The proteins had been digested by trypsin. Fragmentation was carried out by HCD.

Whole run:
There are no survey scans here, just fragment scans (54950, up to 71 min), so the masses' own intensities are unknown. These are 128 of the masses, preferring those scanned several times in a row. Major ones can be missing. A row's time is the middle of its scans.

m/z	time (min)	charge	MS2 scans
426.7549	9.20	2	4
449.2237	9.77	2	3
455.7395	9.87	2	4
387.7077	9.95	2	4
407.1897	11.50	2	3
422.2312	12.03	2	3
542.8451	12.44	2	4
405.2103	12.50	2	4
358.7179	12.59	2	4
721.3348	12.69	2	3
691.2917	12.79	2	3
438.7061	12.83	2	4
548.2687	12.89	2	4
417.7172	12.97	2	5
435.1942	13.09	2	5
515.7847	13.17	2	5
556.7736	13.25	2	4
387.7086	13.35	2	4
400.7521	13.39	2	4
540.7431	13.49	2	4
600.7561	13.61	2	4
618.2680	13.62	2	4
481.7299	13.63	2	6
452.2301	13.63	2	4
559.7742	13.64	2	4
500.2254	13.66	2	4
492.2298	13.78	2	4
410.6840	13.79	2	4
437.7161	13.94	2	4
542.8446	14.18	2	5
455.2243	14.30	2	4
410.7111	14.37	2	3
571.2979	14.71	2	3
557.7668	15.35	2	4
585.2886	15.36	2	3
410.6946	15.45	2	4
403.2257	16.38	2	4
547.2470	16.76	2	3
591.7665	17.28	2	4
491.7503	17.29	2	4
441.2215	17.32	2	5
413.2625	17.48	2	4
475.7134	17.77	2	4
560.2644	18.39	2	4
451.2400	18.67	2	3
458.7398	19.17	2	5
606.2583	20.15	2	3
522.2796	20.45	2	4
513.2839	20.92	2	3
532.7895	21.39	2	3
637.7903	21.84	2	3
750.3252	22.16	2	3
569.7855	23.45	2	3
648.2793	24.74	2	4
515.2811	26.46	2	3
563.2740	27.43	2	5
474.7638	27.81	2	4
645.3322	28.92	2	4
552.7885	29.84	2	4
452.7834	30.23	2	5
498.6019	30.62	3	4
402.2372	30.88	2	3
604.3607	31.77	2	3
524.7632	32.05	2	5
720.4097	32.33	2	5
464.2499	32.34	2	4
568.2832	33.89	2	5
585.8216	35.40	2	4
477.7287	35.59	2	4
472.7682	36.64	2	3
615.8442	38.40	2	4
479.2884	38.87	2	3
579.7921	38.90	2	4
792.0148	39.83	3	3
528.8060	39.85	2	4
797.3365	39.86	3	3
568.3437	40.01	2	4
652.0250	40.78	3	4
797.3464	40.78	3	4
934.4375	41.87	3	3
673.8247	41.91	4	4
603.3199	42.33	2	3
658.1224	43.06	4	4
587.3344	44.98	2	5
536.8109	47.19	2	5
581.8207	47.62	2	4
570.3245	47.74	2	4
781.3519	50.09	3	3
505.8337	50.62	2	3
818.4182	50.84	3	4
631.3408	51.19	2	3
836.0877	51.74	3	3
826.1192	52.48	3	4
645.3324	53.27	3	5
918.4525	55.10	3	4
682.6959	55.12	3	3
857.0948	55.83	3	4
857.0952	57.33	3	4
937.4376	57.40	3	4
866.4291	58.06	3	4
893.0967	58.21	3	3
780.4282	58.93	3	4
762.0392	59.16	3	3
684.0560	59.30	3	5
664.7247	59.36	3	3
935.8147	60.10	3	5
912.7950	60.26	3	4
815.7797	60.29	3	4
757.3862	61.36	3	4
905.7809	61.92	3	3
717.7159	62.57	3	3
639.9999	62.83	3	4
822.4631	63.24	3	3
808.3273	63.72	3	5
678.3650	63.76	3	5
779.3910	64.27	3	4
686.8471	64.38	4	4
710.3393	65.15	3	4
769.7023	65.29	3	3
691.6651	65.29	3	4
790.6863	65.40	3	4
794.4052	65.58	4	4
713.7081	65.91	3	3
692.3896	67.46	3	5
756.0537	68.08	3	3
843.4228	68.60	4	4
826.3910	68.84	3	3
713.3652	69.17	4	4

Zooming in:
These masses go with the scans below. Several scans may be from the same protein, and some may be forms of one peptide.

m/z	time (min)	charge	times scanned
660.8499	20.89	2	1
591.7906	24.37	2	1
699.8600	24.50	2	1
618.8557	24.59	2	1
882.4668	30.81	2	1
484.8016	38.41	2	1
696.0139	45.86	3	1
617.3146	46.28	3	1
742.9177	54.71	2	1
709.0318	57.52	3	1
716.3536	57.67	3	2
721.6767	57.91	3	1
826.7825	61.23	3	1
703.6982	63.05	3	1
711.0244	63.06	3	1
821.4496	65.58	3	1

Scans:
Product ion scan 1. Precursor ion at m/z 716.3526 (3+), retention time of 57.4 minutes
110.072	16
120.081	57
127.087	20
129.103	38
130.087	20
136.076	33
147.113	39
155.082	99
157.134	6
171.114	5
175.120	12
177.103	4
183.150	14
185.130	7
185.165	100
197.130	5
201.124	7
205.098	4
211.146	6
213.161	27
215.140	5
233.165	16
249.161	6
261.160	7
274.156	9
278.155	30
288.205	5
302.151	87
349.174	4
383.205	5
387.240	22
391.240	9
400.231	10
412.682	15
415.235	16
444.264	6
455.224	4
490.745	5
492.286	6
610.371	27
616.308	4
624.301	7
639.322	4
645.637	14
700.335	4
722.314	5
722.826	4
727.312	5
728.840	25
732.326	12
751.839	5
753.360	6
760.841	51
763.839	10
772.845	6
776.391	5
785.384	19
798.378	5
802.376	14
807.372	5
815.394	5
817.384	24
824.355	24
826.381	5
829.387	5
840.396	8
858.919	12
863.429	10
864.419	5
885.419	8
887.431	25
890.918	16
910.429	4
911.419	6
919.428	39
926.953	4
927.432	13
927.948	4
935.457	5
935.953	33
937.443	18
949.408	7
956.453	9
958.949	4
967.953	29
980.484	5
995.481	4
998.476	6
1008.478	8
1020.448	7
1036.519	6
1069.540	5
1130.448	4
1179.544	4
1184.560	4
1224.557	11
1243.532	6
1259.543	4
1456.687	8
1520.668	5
Peaks accounted for: y1 +K at 147.113, y2 +M at 278.155, y3 +L at 391.240, y4 +T at 492.286, y5 +M[+15.9949] at 639.322, y6 +N at 753.360, y7 +S at 840.396, y8 +S at 927.432, y9 +A at 998.476, y14++ at 732.326, y15 +G at 1520.668, y15++ at 760.841, y16++ +L at 817.384, y17++ +F at 890.918, y18++ +G at 919.428, y19++ +P at 967.953, y19+++ at 645.637, b2 +VL at 213.161, b11 at 1036.519, y1-H2O at 129.103, y1-NH3 at 130.087, y8-CH4SO at 863.429, y11-CH4SO at 1184.560, y14-CH4SO++ at 700.335, y15-CH4SO++ at 728.840, y15-H2O++ at 751.839, y16-CH4SO++ at 785.384, y17-CH4SO++ at 858.919, y18-CH4SO++ at 887.431, y18-H2O++ at 910.429, y19-CH4SO++ at 935.953, y19-H2O++ at 958.949, a2 at 185.165, internal PGF at 302.151, internal LPGF at 415.235, immonium F at 120.081
Sequence: VLPGFLGGSADLASSNM[+15.9949]TLMK with a sodium ion in place of a proton (+21.982 Da) (unlocalised) (confidence 0.90)

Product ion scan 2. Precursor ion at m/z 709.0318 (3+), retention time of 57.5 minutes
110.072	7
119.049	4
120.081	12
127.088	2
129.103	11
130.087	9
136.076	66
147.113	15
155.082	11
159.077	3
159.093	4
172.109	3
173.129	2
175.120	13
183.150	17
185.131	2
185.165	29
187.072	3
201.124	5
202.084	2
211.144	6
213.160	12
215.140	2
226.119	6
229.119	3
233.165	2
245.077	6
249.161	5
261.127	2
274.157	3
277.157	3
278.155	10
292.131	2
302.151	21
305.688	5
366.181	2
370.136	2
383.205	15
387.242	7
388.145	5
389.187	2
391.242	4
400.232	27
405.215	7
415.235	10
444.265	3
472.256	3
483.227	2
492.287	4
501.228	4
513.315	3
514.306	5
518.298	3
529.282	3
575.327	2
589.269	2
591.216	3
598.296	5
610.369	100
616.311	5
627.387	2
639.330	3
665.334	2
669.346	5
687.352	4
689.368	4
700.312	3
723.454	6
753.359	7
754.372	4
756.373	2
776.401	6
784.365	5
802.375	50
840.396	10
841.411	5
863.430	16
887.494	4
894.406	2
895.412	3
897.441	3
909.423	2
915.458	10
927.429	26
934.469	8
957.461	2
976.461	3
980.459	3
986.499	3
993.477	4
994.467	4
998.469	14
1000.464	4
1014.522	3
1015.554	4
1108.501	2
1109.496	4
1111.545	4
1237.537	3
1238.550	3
Against scan 1, this peptide measures about 21.96 Da lighter. Shared peaks include scan 1's y2, y3, y4, y5, y6, y7, y8 and y9.
Peaks accounted for: y1 +K at 147.113, y2 +M at 278.155, y3 +L at 391.242, y4 +T at 492.287, y5 +M[+15.9949] at 639.330, y6 +N at 753.359, y7 +S at 840.396, y8 +S at 927.429, y9 +A at 998.469, y10 +L at 1111.545, b2 +VL at 213.160, b5 +PGF at 514.306, b6 +L at 627.387, b11 at 1014.522, y1-H2O at 129.103, y1-NH3 at 130.087, y2-NH3 at 261.127, y5-CH4SO at 575.327, y6-CH4SO at 689.368, y7-CH4SO at 776.401, y8-CH4SO at 863.430, y8-H2O at 909.423, y9-CH4SO at 934.469, y9-H2O at 980.459, a2 at 185.165, internal GGS at 202.084, internal PGF at 302.151, internal LPGF at 415.235, internal PGFLG at 472.256, internal PGFLGG at 529.282, immonium F at 120.081
Sequence: VLPGFLGGSADLASSNM[+15.9949]TLMK (confidence 0.90)
Probable second peptide in the scan: IYQLM[+15.9949]DNVDEYIPIPQR, charge 3, m/z 708.35; its peaks: y1 at 175.120, b2 at 277.157, y3 at 400.232, b3 at 405.215, y4 at 513.315, b4 at 518.298, y5 at 610.369, b5 at 665.334, y6 at 723.454, b7 at 894.406, b8 at 993.477, y8 at 1015.554, b9 at 1108.501, b10 at 1237.537

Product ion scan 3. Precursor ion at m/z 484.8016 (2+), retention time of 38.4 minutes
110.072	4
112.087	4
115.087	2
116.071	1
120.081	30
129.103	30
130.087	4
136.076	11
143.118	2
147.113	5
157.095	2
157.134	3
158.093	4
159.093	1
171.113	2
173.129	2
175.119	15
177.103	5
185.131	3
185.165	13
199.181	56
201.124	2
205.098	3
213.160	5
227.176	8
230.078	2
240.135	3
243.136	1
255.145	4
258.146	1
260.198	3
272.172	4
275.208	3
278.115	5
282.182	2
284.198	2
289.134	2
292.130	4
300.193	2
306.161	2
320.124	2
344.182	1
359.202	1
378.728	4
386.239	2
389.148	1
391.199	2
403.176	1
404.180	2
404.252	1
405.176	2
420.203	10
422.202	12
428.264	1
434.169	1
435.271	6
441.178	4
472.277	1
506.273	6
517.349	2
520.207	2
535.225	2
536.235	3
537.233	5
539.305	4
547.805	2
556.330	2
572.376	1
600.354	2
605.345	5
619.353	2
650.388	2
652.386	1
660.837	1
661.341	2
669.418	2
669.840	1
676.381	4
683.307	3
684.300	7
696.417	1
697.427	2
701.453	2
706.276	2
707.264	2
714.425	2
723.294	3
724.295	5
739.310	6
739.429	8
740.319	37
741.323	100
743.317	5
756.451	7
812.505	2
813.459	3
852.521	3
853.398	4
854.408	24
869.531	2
Peaks accounted for: y1 +R at 175.119, y2 +P at 272.172, y4 +QR at 556.330, y5 +I at 669.418, y6 +S at 756.451, y6++ at 378.728, y7 +L at 869.531, y7++ at 435.271, b2 +VL at 213.160, b3 +S at 300.193, y1-NH3 at 158.093, y2-NH3 at 255.145, y4-NH3 at 539.305, y5-NH3 at 652.386, y6-NH3 at 739.429, b3-H2O at 282.182, a2 at 185.165, immonium R-NH3 at 112.087
Sequence: VLSIQRPR (confidence 0.98)

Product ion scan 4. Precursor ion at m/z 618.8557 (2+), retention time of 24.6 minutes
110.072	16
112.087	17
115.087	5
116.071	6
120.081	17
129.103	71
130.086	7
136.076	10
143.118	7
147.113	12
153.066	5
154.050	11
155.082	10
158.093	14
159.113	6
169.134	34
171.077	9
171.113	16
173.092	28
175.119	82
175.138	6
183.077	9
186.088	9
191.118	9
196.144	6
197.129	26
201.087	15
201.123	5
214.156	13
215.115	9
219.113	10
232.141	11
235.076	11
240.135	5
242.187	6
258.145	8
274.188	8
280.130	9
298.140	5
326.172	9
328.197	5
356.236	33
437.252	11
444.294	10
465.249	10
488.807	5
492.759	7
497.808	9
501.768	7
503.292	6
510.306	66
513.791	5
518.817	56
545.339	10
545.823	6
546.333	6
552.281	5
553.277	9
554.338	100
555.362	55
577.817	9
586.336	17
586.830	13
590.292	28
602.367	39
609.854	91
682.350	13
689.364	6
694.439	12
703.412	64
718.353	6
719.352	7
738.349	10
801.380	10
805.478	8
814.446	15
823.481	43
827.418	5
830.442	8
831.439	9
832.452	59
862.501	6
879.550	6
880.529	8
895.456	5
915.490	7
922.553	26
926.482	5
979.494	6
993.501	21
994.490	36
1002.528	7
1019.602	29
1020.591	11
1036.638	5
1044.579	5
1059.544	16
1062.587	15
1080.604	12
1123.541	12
Peaks accounted for: y1 +R at 175.119, y2 +G at 232.141, y5 +PIL at 555.362, y6++ +R at 356.236, y9 +PVE at 1036.638, y9++ at 518.817, y10++ +A at 554.338, b2 +EA at 201.087, b3 +P at 298.140, b6 +VER at 682.350, b9++ +PIL at 503.292, b10 +G at 1062.587, y1-NH3 at 158.093, y2-NH3 at 215.115, y3-NH3 at 328.197, y6-NH3 at 694.439, y7-NH3 at 823.481, y8-NH3 at 922.553, y9-NH3 at 1019.602, y9-NH3++ at 510.306, y10-H2O++ at 545.339, y10-NH3++ at 545.823, b2-H2O at 183.077, b3-H2O at 280.130, b10-H2O at 1044.579, a2 at 173.092, precursor-H2O++ at 609.854, internal PV-CO at 169.134, internal PV at 197.129, internal PVE at 326.172, immonium R-NH3 at 112.087
Sequence: EAPVERPILGR (confidence 0.99)
Probable second peptide in the scan: LGSM[+15.9949]ETGTGLVR, charge 2, m/z 618.82; its peaks: b2 at 171.113, b3 at 258.145, y2 at 274.188, y4 at 444.294, y6 at 602.367, y7 at 703.412, y8 at 832.452, y9 at 979.494, y11 at 1123.541

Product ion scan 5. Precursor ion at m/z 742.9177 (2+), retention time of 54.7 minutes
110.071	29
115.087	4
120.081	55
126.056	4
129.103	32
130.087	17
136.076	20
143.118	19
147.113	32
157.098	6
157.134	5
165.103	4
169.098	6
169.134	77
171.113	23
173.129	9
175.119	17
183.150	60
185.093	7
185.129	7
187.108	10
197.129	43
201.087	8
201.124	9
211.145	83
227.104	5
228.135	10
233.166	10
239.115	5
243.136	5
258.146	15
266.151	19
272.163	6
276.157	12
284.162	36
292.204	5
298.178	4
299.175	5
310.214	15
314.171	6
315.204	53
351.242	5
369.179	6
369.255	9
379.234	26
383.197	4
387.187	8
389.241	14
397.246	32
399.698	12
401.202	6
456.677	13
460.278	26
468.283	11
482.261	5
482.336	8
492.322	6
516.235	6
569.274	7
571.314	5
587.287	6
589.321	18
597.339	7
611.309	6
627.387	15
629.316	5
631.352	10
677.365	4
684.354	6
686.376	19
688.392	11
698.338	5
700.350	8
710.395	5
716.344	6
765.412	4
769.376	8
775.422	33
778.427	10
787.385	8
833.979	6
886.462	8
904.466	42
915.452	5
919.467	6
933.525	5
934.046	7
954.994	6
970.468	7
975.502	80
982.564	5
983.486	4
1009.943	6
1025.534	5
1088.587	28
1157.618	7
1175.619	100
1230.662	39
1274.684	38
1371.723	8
Peaks accounted for: y1 +K at 147.113, y2 +E at 276.157, y3 +L at 389.241, y4 +A at 460.278, y5 +E at 589.321, y6 +V at 688.392, y7 +S at 775.422, y8 +E at 904.466, y9 +A at 975.502, y10 +L at 1088.587, y11 +S at 1175.619, y12 +V at 1274.684, y13++ +P at 686.376, b2 +LP at 211.145, b3 +V at 310.214, b4 +S at 397.246, y1-H2O at 129.103, y1-NH3 at 130.087, y2-H2O at 258.146, y5-H2O at 571.314, y8-H2O at 886.462, y11-H2O at 1157.618, y13-H2O++ at 677.365, b3-H2O at 292.204, b4-H2O at 379.234, b5-H2O at 492.322, a2 at 183.150, internal LA-CO at 157.134, internal VS-H2O at 169.098, internal PV-CO at 169.134, internal SL-CO at 173.129, internal LA at 185.129, internal VS at 187.108, internal PV at 197.129, internal AE at 201.087, internal SL at 201.124, internal LE at 243.136, internal PVS-H2O at 266.151, internal SLA at 272.163, internal PVS at 284.162, internal LAE at 314.171, internal AESV at 387.187, internal SLAE at 401.202, internal PVSLA at 468.283
Sequence: LPVSLAESVEALEK (confidence 0.99)

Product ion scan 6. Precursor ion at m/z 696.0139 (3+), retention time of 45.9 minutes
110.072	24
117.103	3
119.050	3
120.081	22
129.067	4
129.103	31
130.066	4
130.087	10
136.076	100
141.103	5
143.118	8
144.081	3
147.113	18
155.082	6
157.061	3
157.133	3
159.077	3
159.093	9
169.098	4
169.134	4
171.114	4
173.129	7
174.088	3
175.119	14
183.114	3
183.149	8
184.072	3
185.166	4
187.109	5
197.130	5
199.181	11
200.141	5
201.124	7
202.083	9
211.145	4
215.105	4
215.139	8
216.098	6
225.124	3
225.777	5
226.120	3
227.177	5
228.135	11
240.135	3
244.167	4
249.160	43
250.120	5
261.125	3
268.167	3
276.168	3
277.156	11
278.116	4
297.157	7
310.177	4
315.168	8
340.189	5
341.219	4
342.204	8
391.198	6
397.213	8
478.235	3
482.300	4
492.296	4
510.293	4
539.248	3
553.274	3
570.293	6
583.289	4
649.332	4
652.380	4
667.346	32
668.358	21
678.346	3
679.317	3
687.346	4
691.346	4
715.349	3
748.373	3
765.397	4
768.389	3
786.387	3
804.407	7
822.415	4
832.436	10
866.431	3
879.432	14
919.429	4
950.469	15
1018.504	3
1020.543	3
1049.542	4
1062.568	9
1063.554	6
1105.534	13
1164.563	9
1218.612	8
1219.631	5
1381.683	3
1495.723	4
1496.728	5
Peaks accounted for: y1 +K at 147.113, y2 +Y at 310.177, y4 +PY at 570.293, y5 +P at 667.346, y6 +H at 804.407, y7 +D at 919.429, y8 +V at 1018.504, y9 +S at 1105.534, y9++ at 553.274, y10 +L at 1218.612, y11 +Y at 1381.683, y11++ at 691.346, y12 +N at 1495.723, y12++ at 748.373, b2 +YL at 277.156, b3 +N at 391.198, b4 +S at 478.235, y1-H2O at 129.103, y1-NH3 at 130.087, b6-H2O at 687.346, a2 at 249.160, internal SV-H2O at 169.098, internal SI-CO at 173.129, internal NS-CO at 174.088, internal SI-H2O at 183.114, internal NS-H2O at 184.072, internal SV at 187.109, internal LN-CO at 200.141, internal SI at 201.124, internal NS at 202.083, internal VD at 215.105, internal LN at 228.135, internal NY-CO at 250.120, internal PY at 261.125, internal NY at 278.116, internal LNS-H2O at 297.157, internal LNS at 315.168, immonium H at 110.072, immonium Y at 136.076, y12 13C at 1496.728
Sequence: YLNSINYLSVDHPPYYK (confidence 0.99)

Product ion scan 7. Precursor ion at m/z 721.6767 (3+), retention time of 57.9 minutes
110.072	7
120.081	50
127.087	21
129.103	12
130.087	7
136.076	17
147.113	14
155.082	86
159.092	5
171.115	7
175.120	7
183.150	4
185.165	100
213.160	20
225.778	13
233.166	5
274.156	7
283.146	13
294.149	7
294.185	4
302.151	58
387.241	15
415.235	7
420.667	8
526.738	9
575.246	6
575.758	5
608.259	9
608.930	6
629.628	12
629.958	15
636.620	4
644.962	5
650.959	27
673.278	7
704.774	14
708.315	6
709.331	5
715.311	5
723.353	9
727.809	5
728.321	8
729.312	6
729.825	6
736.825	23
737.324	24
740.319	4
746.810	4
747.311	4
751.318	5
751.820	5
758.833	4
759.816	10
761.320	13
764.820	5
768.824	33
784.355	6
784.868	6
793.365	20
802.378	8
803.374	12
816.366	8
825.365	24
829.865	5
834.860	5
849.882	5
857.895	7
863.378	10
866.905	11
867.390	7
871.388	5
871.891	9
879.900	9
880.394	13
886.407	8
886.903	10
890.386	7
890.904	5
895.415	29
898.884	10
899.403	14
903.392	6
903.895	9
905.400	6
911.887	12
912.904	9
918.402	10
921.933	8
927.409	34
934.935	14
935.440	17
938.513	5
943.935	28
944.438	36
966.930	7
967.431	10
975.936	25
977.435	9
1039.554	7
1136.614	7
Peaks accounted for: y1 +K at 147.113, y2 +M[+15.9949] at 294.149, y14++ at 740.319, y15++ +G at 768.824, y16++ +L at 825.365, y19++ +PGF at 975.936, y19+++ at 650.959, b2 +VL at 213.160, y1-H2O at 129.103, y1-NH3 at 130.087, y14-CH4SO++ at 708.315, y15-CH4SO++ at 736.825, y15-H2O++ at 759.816, y16-CH4SO++ at 793.365, y16-H2O++ at 816.366, y17-NH3++ at 890.386, y18-H2O++ at 918.402, y19-CH4SO++ at 943.935, y19-H2O++ at 966.930, y19-NH3++ at 967.431, a2 at 185.165, internal PGF at 302.151, internal LPGF at 415.235, immonium F at 120.081, y15-CH4SO++ 13C at 737.324, y19-CH4SO++ 13C at 944.438
Sequence: VLPGFLGGSADLASSNMTLM[+15.9949]K with a calcium ion in place of two protons (+37.947 Da); the site is not settled (confidence 0.35); alternatively something else (confidence 0.65)

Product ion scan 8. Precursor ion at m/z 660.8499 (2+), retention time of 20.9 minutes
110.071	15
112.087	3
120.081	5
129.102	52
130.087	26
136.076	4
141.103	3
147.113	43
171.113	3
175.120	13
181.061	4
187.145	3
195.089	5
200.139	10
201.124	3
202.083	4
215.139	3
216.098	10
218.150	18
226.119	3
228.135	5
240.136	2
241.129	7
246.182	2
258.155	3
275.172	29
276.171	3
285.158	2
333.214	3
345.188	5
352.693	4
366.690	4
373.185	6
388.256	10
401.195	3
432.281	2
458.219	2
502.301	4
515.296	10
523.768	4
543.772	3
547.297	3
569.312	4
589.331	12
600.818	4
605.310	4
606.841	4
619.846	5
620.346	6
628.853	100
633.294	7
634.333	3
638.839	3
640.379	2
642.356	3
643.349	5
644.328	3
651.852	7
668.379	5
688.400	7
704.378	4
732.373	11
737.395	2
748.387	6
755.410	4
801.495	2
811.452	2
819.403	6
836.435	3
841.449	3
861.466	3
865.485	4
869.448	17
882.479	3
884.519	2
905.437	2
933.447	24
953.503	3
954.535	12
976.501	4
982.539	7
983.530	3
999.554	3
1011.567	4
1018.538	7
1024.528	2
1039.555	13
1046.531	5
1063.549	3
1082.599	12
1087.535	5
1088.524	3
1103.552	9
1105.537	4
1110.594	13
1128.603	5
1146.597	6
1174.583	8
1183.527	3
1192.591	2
Peaks accounted for: y1 +K at 147.113, y2 +A at 218.150, y3 +G at 275.172, y4 +L at 388.256, y5 +N at 502.301, y6 +S at 589.331, y7 +V at 688.400, y10 +DM[+15.9949]I at 1063.549, b2 +TR at 258.155, b3 +D at 373.185, b6 +M[+15.9949]IV at 732.373, b6++ at 366.690, b7 +S at 819.403, b8 +N at 933.447, b9 +L at 1046.531, b9++ at 523.768, b10 +G at 1103.552, b11 +A at 1174.583, y1-H2O at 129.102, y1-NH3 at 130.087, y2-H2O at 200.139, y2-NH3 at 201.124, y9-CH4SO at 884.519, y10-CH4SO at 999.554, b2-NH3 at 241.129, b7-CH4SO at 755.410, b8-CH4SO at 869.448, b8-H2O++ at 458.219, b9-CH4SO at 982.539, b10-CH4SO at 1039.555, b10-NH3++ at 543.772, b11-CH4SO at 1110.594, a3 at 345.188, a6 at 704.378, a9 at 1018.538, a11 at 1146.597, precursor-CH4SO++ at 628.853, precursor-H2O++ at 651.852, internal NLG at 285.158, immonium R-NH3 at 112.087
Sequence: TRDM[+15.9949]IVSNLGAK (confidence 0.99)

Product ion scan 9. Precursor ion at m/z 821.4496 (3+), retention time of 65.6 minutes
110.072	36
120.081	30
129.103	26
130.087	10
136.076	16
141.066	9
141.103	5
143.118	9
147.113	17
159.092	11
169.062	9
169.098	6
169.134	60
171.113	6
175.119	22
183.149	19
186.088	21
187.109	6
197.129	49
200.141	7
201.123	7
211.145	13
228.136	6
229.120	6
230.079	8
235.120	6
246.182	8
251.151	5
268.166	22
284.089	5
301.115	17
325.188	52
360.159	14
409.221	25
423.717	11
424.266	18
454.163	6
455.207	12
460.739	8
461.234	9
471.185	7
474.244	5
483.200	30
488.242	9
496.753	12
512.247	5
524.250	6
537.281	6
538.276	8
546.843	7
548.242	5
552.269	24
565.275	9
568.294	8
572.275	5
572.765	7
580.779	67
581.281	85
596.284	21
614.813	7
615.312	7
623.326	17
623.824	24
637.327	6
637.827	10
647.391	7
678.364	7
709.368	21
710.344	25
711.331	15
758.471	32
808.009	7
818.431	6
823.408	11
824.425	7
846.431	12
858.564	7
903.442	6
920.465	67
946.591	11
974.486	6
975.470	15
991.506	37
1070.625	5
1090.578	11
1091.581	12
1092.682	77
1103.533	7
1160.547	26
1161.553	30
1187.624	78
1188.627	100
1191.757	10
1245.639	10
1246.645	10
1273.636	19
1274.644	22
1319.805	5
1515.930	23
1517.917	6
Peaks accounted for: y1 +K at 147.113, y2 +V at 246.182, y8 at 858.564, y10 +PH at 1092.682, y10++ at 546.843, y11 +V at 1191.757, y12 +Q at 1319.805, y14 +PV at 1515.930, y14++ at 758.471, y15++ +V at 808.009, b2 +AN at 186.088, b3 +D at 301.115, y1-H2O at 129.103, y1-NH3 at 130.087, b2-NH3 at 169.062, b3-NH3 at 284.089, b5-H2O at 471.185, internal PVQ at 325.188, internal MLD at 360.159, internal PHSVLL at 647.391, immonium H at 110.072
Sequence: ANDSTMLDVPVQVPHSVLLSLVK (confidence 0.90)

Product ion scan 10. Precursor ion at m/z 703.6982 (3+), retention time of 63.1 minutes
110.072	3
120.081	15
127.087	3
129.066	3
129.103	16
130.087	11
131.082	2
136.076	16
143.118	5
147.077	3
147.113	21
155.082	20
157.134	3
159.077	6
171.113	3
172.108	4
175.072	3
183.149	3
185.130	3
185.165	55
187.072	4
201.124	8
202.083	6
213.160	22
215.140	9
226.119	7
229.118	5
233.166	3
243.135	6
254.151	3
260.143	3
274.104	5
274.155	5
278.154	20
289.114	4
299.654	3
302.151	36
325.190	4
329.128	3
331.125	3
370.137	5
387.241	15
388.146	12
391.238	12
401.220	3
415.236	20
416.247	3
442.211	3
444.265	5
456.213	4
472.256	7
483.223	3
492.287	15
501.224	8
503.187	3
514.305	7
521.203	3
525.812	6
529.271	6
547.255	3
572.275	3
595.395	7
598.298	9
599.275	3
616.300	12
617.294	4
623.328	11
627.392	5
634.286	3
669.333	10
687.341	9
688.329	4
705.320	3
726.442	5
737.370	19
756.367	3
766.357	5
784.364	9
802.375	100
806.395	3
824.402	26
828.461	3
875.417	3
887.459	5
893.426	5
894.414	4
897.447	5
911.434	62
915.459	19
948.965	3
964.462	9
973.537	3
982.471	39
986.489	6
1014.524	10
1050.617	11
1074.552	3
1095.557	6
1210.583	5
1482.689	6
Against scan 2, the neutral mass is about 16.00 Da lighter. Recurring here: scan 2's b2, b5, b6, b11, y1, y2, y3 and y4. Shifted by that mass: that scan's y5 to 623.328, y6 to 737.370, y7 to 824.402, y8 to 911.434, y9 to 982.471.
Peaks accounted for: y1 +K at 147.113, y2 +M at 278.154, y3 +L at 391.238, y4 +T at 492.287, y5 +M at 623.328, y6 +N at 737.370, y7 +S at 824.402, y8 +S at 911.434, y9 +A at 982.471, y10 +L at 1095.557, y11 +D at 1210.583, y15 at 1482.689, y19++ at 948.965, b2 +VL at 213.160, b5 +PGF at 514.305, b6 +L at 627.392, b9 +GGS at 828.461, b11 +AD at 1014.524, y1-H2O at 129.103, y1-NH3 at 130.087, y2-H2O at 260.143, y7-H2O at 806.395, y8-H2O at 893.426, y8-NH3 at 894.414, y9-H2O at 964.462, y9-NH3++ at 483.223, a2 at 185.165, internal PG-CO at 127.087, internal SA-CO at 131.082, internal LG-CO at 143.118, internal SS-CO at 147.077, internal PG at 155.082, internal LA-CO at 157.134, internal SA at 159.077, internal LG at 171.113, internal SS at 175.072, internal LA at 185.130, internal AD at 187.072, internal DL-CO at 201.124, internal SN at 202.083, internal TL at 215.140, internal DL at 229.118, internal SAD at 274.104, internal SSN at 289.114, internal PGF at 302.151, internal GSAD at 331.125, internal LPGF at 415.236, internal PGFLG at 472.256, immonium F at 120.081
Sequence: VLPGFLGGSADLASSNMTLMK (confidence 0.99)

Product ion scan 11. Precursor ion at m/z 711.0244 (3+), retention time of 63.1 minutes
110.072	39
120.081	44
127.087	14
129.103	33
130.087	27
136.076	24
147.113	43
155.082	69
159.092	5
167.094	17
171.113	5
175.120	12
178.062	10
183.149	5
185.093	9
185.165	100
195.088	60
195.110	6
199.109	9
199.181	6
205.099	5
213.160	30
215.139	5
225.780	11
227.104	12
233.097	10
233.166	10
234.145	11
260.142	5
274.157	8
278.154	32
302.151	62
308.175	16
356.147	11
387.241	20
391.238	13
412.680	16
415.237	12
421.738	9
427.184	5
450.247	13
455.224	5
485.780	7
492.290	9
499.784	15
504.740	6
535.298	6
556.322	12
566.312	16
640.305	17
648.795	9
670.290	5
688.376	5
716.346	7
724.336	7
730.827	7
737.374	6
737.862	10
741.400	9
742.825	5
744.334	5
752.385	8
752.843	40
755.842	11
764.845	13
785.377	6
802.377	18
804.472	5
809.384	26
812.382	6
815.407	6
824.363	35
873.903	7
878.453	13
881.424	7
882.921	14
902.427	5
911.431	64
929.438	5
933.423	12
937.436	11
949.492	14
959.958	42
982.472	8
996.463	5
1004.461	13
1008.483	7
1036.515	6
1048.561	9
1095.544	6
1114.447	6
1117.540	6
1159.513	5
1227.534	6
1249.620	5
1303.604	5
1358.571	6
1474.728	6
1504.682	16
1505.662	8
Relative to scan 1, this peptide measures about 15.98 Da lighter. Shared peaks include that scan's b2, b11, y1, y2, y3 and y4. Shifted by that mass, divided by the ion's charge: that scan's y6 to 737.374, y8 to 911.431, y9 to 982.472, y14++ to 724.336, y15 to 1504.682.
Peaks accounted for: y1 +K at 147.113, y2 +M at 278.154, y3 +L at 391.238, y4 +T at 492.290, y6 +NM at 737.374, y8 +SS at 911.431, y9 +A at 982.472, y12 +AD[+21.9819]L at 1303.604, y14++ +GS at 724.336, y15 +G at 1504.682, y15++ at 752.843, y16++ +L at 809.384, y17++ +F at 882.921, y19++ +PG at 959.958, y19+++ at 640.305, b2 +VL at 213.160, b11 at 1036.515, y1-H2O at 129.103, y1-NH3 at 130.087, y2-H2O at 260.142, y15-NH3++ at 744.334, y18-H2O++ at 902.427, a2 at 185.165, internal PGF at 302.151, internal LPGF at 415.237, immonium F at 120.081
Sequence: VLPGFLGGSADLASSNMTLMK, carrying a sodium ion in place of a proton (+21.982 Da) at an undetermined site (confidence 0.90)

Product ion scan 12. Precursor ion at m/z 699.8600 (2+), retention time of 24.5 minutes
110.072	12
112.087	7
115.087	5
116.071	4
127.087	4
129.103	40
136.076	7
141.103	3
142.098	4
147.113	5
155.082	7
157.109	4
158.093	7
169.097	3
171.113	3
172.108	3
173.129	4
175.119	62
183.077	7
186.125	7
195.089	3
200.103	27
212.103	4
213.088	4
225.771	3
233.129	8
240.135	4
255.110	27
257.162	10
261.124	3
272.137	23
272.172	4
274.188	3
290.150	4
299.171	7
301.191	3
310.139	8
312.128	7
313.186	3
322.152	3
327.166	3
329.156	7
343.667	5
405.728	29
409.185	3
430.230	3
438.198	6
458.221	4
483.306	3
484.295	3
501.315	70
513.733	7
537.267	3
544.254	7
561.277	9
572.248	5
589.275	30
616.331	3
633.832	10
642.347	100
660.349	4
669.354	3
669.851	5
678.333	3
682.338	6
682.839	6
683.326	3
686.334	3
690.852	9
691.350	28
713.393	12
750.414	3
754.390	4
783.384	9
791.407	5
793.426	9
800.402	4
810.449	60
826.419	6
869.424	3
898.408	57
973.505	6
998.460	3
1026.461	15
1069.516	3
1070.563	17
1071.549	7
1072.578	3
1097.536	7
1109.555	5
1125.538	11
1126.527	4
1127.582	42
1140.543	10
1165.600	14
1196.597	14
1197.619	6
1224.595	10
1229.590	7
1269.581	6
Peaks accounted for: y1 +R at 175.119, y2 +V at 274.188, y4 +QV at 501.315, y5 +D at 616.331, y6 +P at 713.393, y7 +P at 810.449, y7++ at 405.728, y8 +Y at 973.505, y9 +P at 1070.563, y10 +G at 1127.582, y11++ +R at 642.347, b2 +DR at 272.137, b3 +G at 329.156, b5 +PY at 589.275, b6 +P at 686.334, b6++ at 343.667, b7 +P at 783.384, b8 +D at 898.408, b9 +Q at 1026.461, b9++ at 513.733, b10 +V at 1125.538, b11 +V at 1224.595, y1-H2O at 157.109, y1-NH3 at 158.093, y2-NH3 at 257.162, y4-H2O at 483.306, y4-NH3 at 484.295, y7-NH3 at 793.426, y11-NH3++ at 633.832, b2-NH3 at 255.110, b3-NH3 at 312.128, b4-NH3 at 409.185, b5-NH3 at 572.248, a5 at 561.277, a10 at 1097.536, precursor-H2O++ at 690.852, precursor-NH3++ at 691.350, internal GP-CO at 127.087, internal GP at 155.082, internal PD at 213.088, internal PY-CO at 233.129, internal PY at 261.124, internal PPD at 310.139, internal PPDQ at 438.198, internal PPDQV at 537.267, immonium R-NH3 at 112.087, immonium Y at 136.076
Sequence: DRGPYPPDQVVR (confidence 0.99)

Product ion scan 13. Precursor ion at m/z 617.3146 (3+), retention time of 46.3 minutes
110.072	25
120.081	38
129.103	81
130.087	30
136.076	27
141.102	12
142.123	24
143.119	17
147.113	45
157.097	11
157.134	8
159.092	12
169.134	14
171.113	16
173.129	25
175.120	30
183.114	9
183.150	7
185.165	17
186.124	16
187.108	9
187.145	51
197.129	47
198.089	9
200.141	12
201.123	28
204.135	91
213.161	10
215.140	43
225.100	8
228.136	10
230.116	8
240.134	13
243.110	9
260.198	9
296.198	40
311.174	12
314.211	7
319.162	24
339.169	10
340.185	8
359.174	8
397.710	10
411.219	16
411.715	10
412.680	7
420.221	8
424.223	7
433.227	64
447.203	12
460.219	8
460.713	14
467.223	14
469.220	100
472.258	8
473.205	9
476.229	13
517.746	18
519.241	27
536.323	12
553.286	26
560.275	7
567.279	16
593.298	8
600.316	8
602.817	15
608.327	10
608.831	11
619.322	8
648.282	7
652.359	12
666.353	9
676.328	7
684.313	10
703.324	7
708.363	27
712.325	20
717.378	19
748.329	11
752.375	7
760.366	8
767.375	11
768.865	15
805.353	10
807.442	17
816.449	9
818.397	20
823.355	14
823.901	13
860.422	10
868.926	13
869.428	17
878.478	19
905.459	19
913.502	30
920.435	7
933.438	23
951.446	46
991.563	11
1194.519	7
Peaks accounted for: y1 +K at 147.113, y2 +G at 204.135, y3 +D at 319.162, y5 +AE at 519.241, y7 +VV at 717.378, y8 +V at 816.449, y9 +P at 913.502, y14++ at 712.325, y15++ +I at 768.865, y16++ +V at 818.397, y17++ +T at 868.926, b2 +IT at 215.140, b3 +V at 314.211, y1-H2O at 129.103, y1-NH3 at 130.087, y2-H2O at 186.124, y2-NH3 at 187.108, y14-H2O++ at 703.324, y15-NH3++ at 760.366, y17-NH3++ at 860.422, b2-H2O at 197.129, b3-H2O at 296.198, a2 at 187.145, y17++ 13C at 869.428
Sequence: ITVITQGADPVVVAEDGK with a potassium ion in place of a proton (+37.956 Da); the site is not settled (confidence 0.90)

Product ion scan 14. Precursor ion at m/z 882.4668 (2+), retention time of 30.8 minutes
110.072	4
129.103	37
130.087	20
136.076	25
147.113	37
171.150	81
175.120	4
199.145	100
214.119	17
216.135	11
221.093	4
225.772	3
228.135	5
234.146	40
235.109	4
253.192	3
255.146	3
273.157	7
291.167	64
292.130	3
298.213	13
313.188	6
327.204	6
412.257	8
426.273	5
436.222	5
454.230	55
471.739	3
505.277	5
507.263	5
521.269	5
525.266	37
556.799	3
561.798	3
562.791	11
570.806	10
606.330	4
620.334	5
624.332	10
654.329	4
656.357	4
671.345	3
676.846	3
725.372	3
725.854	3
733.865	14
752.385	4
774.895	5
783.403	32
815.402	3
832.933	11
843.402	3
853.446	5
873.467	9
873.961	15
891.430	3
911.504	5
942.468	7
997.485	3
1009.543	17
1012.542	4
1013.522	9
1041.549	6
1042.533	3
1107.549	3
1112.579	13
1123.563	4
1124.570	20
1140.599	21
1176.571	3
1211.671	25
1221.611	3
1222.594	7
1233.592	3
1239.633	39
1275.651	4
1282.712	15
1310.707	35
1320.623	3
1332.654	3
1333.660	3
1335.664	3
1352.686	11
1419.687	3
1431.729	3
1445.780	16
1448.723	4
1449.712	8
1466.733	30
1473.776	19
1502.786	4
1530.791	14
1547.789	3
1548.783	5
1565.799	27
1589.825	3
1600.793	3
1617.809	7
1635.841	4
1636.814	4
Peaks accounted for: y1 +K at 147.113, y2 +S at 234.146, y3 +G at 291.167, y4 +Y at 454.230, y5 +A at 525.266, y6 +V at 624.332, y7 +Q at 752.385, y8 +T at 853.446, y9 +R at 1009.543, y9++ at 505.277, y10 +D at 1124.570, y10++ at 562.791, y12 +LD at 1352.686, y12++ at 676.846, y13 +N at 1466.733, y13++ at 733.865, y14 +V at 1565.799, y14++ at 783.403, y15++ +V at 832.933, b2 +VV at 199.145, b3 +V at 298.213, b4 +N at 412.257, b8 at 911.504, b9 +T at 1012.542, b10 +Q at 1140.599, b10++ at 570.806, b11++ +V at 620.334, b12 +A at 1310.707, b13 +Y at 1473.776, b14 +G at 1530.791, b15 +S at 1617.809, y1-H2O at 129.103, y1-NH3 at 130.087, y2-H2O at 216.135, y3-H2O at 273.157, y4-H2O at 436.222, y5-H2O at 507.263, y6-H2O at 606.330, y10-NH3 at 1107.549, y12-NH3 at 1335.664, y13-H2O at 1448.723, y13-NH3 at 1449.712, y14-H2O at 1547.789, y14-NH3 at 1548.783, y14-NH3++ at 774.895, b10-NH3 at 1123.563, b10-H2O++ at 561.798, b15-NH3 at 1600.793, a2 at 171.150, a12 at 1282.712, a13 at 1445.780, a15 at 1589.825, precursor-H2O++ at 873.467, precursor-NH3++ at 873.961, internal VN at 214.119, internal YG at 221.093, internal NL at 228.135, internal AY at 235.109, internal AYG at 292.130, internal VVN at 313.188, internal VNL at 327.204, internal VVNL at 426.273, immonium Y at 136.076
Sequence: VVVNLDDRTQVAYGSK (confidence 0.99)

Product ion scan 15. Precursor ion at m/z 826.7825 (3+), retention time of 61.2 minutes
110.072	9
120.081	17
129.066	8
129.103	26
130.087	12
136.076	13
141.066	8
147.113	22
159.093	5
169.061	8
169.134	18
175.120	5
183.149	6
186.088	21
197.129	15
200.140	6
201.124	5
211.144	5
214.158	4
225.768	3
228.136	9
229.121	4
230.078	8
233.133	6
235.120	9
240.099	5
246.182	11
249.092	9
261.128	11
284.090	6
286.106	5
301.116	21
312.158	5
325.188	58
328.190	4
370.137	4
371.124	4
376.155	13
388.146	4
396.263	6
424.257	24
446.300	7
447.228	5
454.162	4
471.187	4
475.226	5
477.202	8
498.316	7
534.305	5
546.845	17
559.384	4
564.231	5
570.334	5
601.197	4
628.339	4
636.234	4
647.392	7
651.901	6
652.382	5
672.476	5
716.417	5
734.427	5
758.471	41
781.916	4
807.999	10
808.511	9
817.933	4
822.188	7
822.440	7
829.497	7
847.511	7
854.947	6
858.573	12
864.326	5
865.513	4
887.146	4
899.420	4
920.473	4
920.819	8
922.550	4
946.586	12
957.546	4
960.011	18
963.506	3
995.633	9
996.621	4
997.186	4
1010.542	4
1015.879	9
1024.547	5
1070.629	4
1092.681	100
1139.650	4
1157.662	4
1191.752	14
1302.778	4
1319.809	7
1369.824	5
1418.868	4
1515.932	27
Compared with scan 9, this peptide measures about 16.00 Da heavier. The peaks in common include scan 9's y8, y10, y10++, y11, y12, y14, y14++ and y15++.
Peaks accounted for: y1 +K at 147.113, y2 +V at 246.182, y4 +SL at 446.300, y5 +L at 559.384, y6 +L at 672.476, y8 +SV at 858.573, y9 +H at 995.633, y9++ at 498.316, y10 +P at 1092.681, y10++ at 546.845, y11 +V at 1191.752, y12 +Q at 1319.809, y13 +V at 1418.868, y14 +P at 1515.932, y14++ at 758.471, y15++ +V at 807.999, y16++ +D at 865.513, b2 +AN at 186.088, b3 +D at 301.116, b4 +S at 388.146, b6 +TM[+15.9949] at 636.234, y1-H2O at 129.103, y1-NH3 at 130.087, y12-NH3 at 1302.778, y12-NH3++ at 651.901, b2-NH3 at 169.061, b3-NH3 at 284.090, b4-H2O at 370.137, b4-NH3 at 371.124, b5-H2O at 471.187, b9-CH4SO at 899.420, internal VP-CO at 169.134, internal VP at 197.129, internal VQ-CO at 200.140, internal LS at 201.124, internal VQ at 228.136, internal LD at 229.121, internal ND at 230.078, internal M[+15.9949]L-CO at 233.133, internal PH at 235.120, internal TM[+15.9949] at 249.092, internal M[+15.9949]L at 261.128, internal DVP at 312.158, internal PVQ at 325.188, internal LDV at 328.190, internal M[+15.9949]LD at 376.155, internal VPVQ at 424.257, internal M[+15.9949]LDV at 475.226, internal TM[+15.9949]LD at 477.202, internal PHSVL at 534.305, internal PHSVLL at 647.392, immonium H at 110.072
Sequence: ANDSTM[+15.9949]LDVPVQVPHSVLLSLVK (confidence 0.99)

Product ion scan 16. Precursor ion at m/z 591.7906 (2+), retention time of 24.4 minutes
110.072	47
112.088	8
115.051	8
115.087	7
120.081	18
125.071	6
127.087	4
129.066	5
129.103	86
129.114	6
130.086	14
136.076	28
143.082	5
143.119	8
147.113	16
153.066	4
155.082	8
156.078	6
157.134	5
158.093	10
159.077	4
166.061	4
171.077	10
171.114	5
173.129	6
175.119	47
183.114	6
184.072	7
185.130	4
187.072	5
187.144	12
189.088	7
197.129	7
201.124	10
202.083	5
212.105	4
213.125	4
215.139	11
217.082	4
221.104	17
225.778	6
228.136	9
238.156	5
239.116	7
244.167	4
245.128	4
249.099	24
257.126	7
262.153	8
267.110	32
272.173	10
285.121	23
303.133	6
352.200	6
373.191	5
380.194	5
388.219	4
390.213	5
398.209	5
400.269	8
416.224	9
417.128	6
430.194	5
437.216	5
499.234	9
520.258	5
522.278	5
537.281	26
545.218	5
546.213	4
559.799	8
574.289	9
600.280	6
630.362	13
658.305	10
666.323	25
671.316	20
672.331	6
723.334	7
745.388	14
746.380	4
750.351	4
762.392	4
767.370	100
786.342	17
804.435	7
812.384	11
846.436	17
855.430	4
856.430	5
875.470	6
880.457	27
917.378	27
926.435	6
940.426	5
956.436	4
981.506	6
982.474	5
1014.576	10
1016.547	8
Peaks accounted for: y1 +R at 175.119, y2 +S at 262.153, y3 +Q at 390.213, y4 +F at 537.281, y5 +E at 666.323, y6 +T at 767.370, y7 +I at 880.457, y8 +T at 981.506, b2 +GG at 115.051, b3 +S at 202.083, b4 +T at 303.133, y1-NH3 at 158.093, y2-NH3 at 245.128, y4-NH3 at 520.258, y6-NH3 at 750.351, b3-H2O at 184.072, b4-H2O at 285.121, b5-H2O at 398.209, immonium R-NH3 at 112.088, immonium F at 120.081, immonium R at 129.114
Sequence: GGSTITEFQSR (confidence 0.99)

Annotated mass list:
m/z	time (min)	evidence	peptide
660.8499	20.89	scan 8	TRDM[+15.9949]IVSNLGAK
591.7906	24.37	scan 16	GGSTITEFQSR
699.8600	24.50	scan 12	DRGPYPPDQVVR
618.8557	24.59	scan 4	EAPVERPILGR
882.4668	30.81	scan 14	VVVNLDDRTQVAYGSK
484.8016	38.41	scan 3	VLSIQRPR
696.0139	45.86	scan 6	YLNSINYLSVDHPPYYK
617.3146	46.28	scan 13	ITVITQGADPVVVAEDGK plus a potassium ion in place of a proton (+37.956 Da), site not determined
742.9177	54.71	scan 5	LPVSLAESVEALEK
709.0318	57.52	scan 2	VLPGFLGGSADLASSNM[+15.9949]TLMK
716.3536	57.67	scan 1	VLPGFLGGSADLASSNM[+15.9949]TLMK with a sodium ion in place of a proton (+21.982 Da); the site is not settled
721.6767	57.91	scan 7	VLPGFLGGSADLASSNMTLM[+15.9949]K with a calcium ion in place of two protons (+37.947 Da) (unlocalised) (only a guess)
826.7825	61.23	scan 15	ANDSTM[+15.9949]LDVPVQVPHSVLLSLVK
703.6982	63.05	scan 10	VLPGFLGGSADLASSNMTLMK
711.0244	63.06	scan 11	VLPGFLGGSADLASSNMTLMK, carrying a sodium ion in place of a proton (+21.982 Da) at an undetermined site
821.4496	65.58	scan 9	ANDSTMLDVPVQVPHSVLLSLVK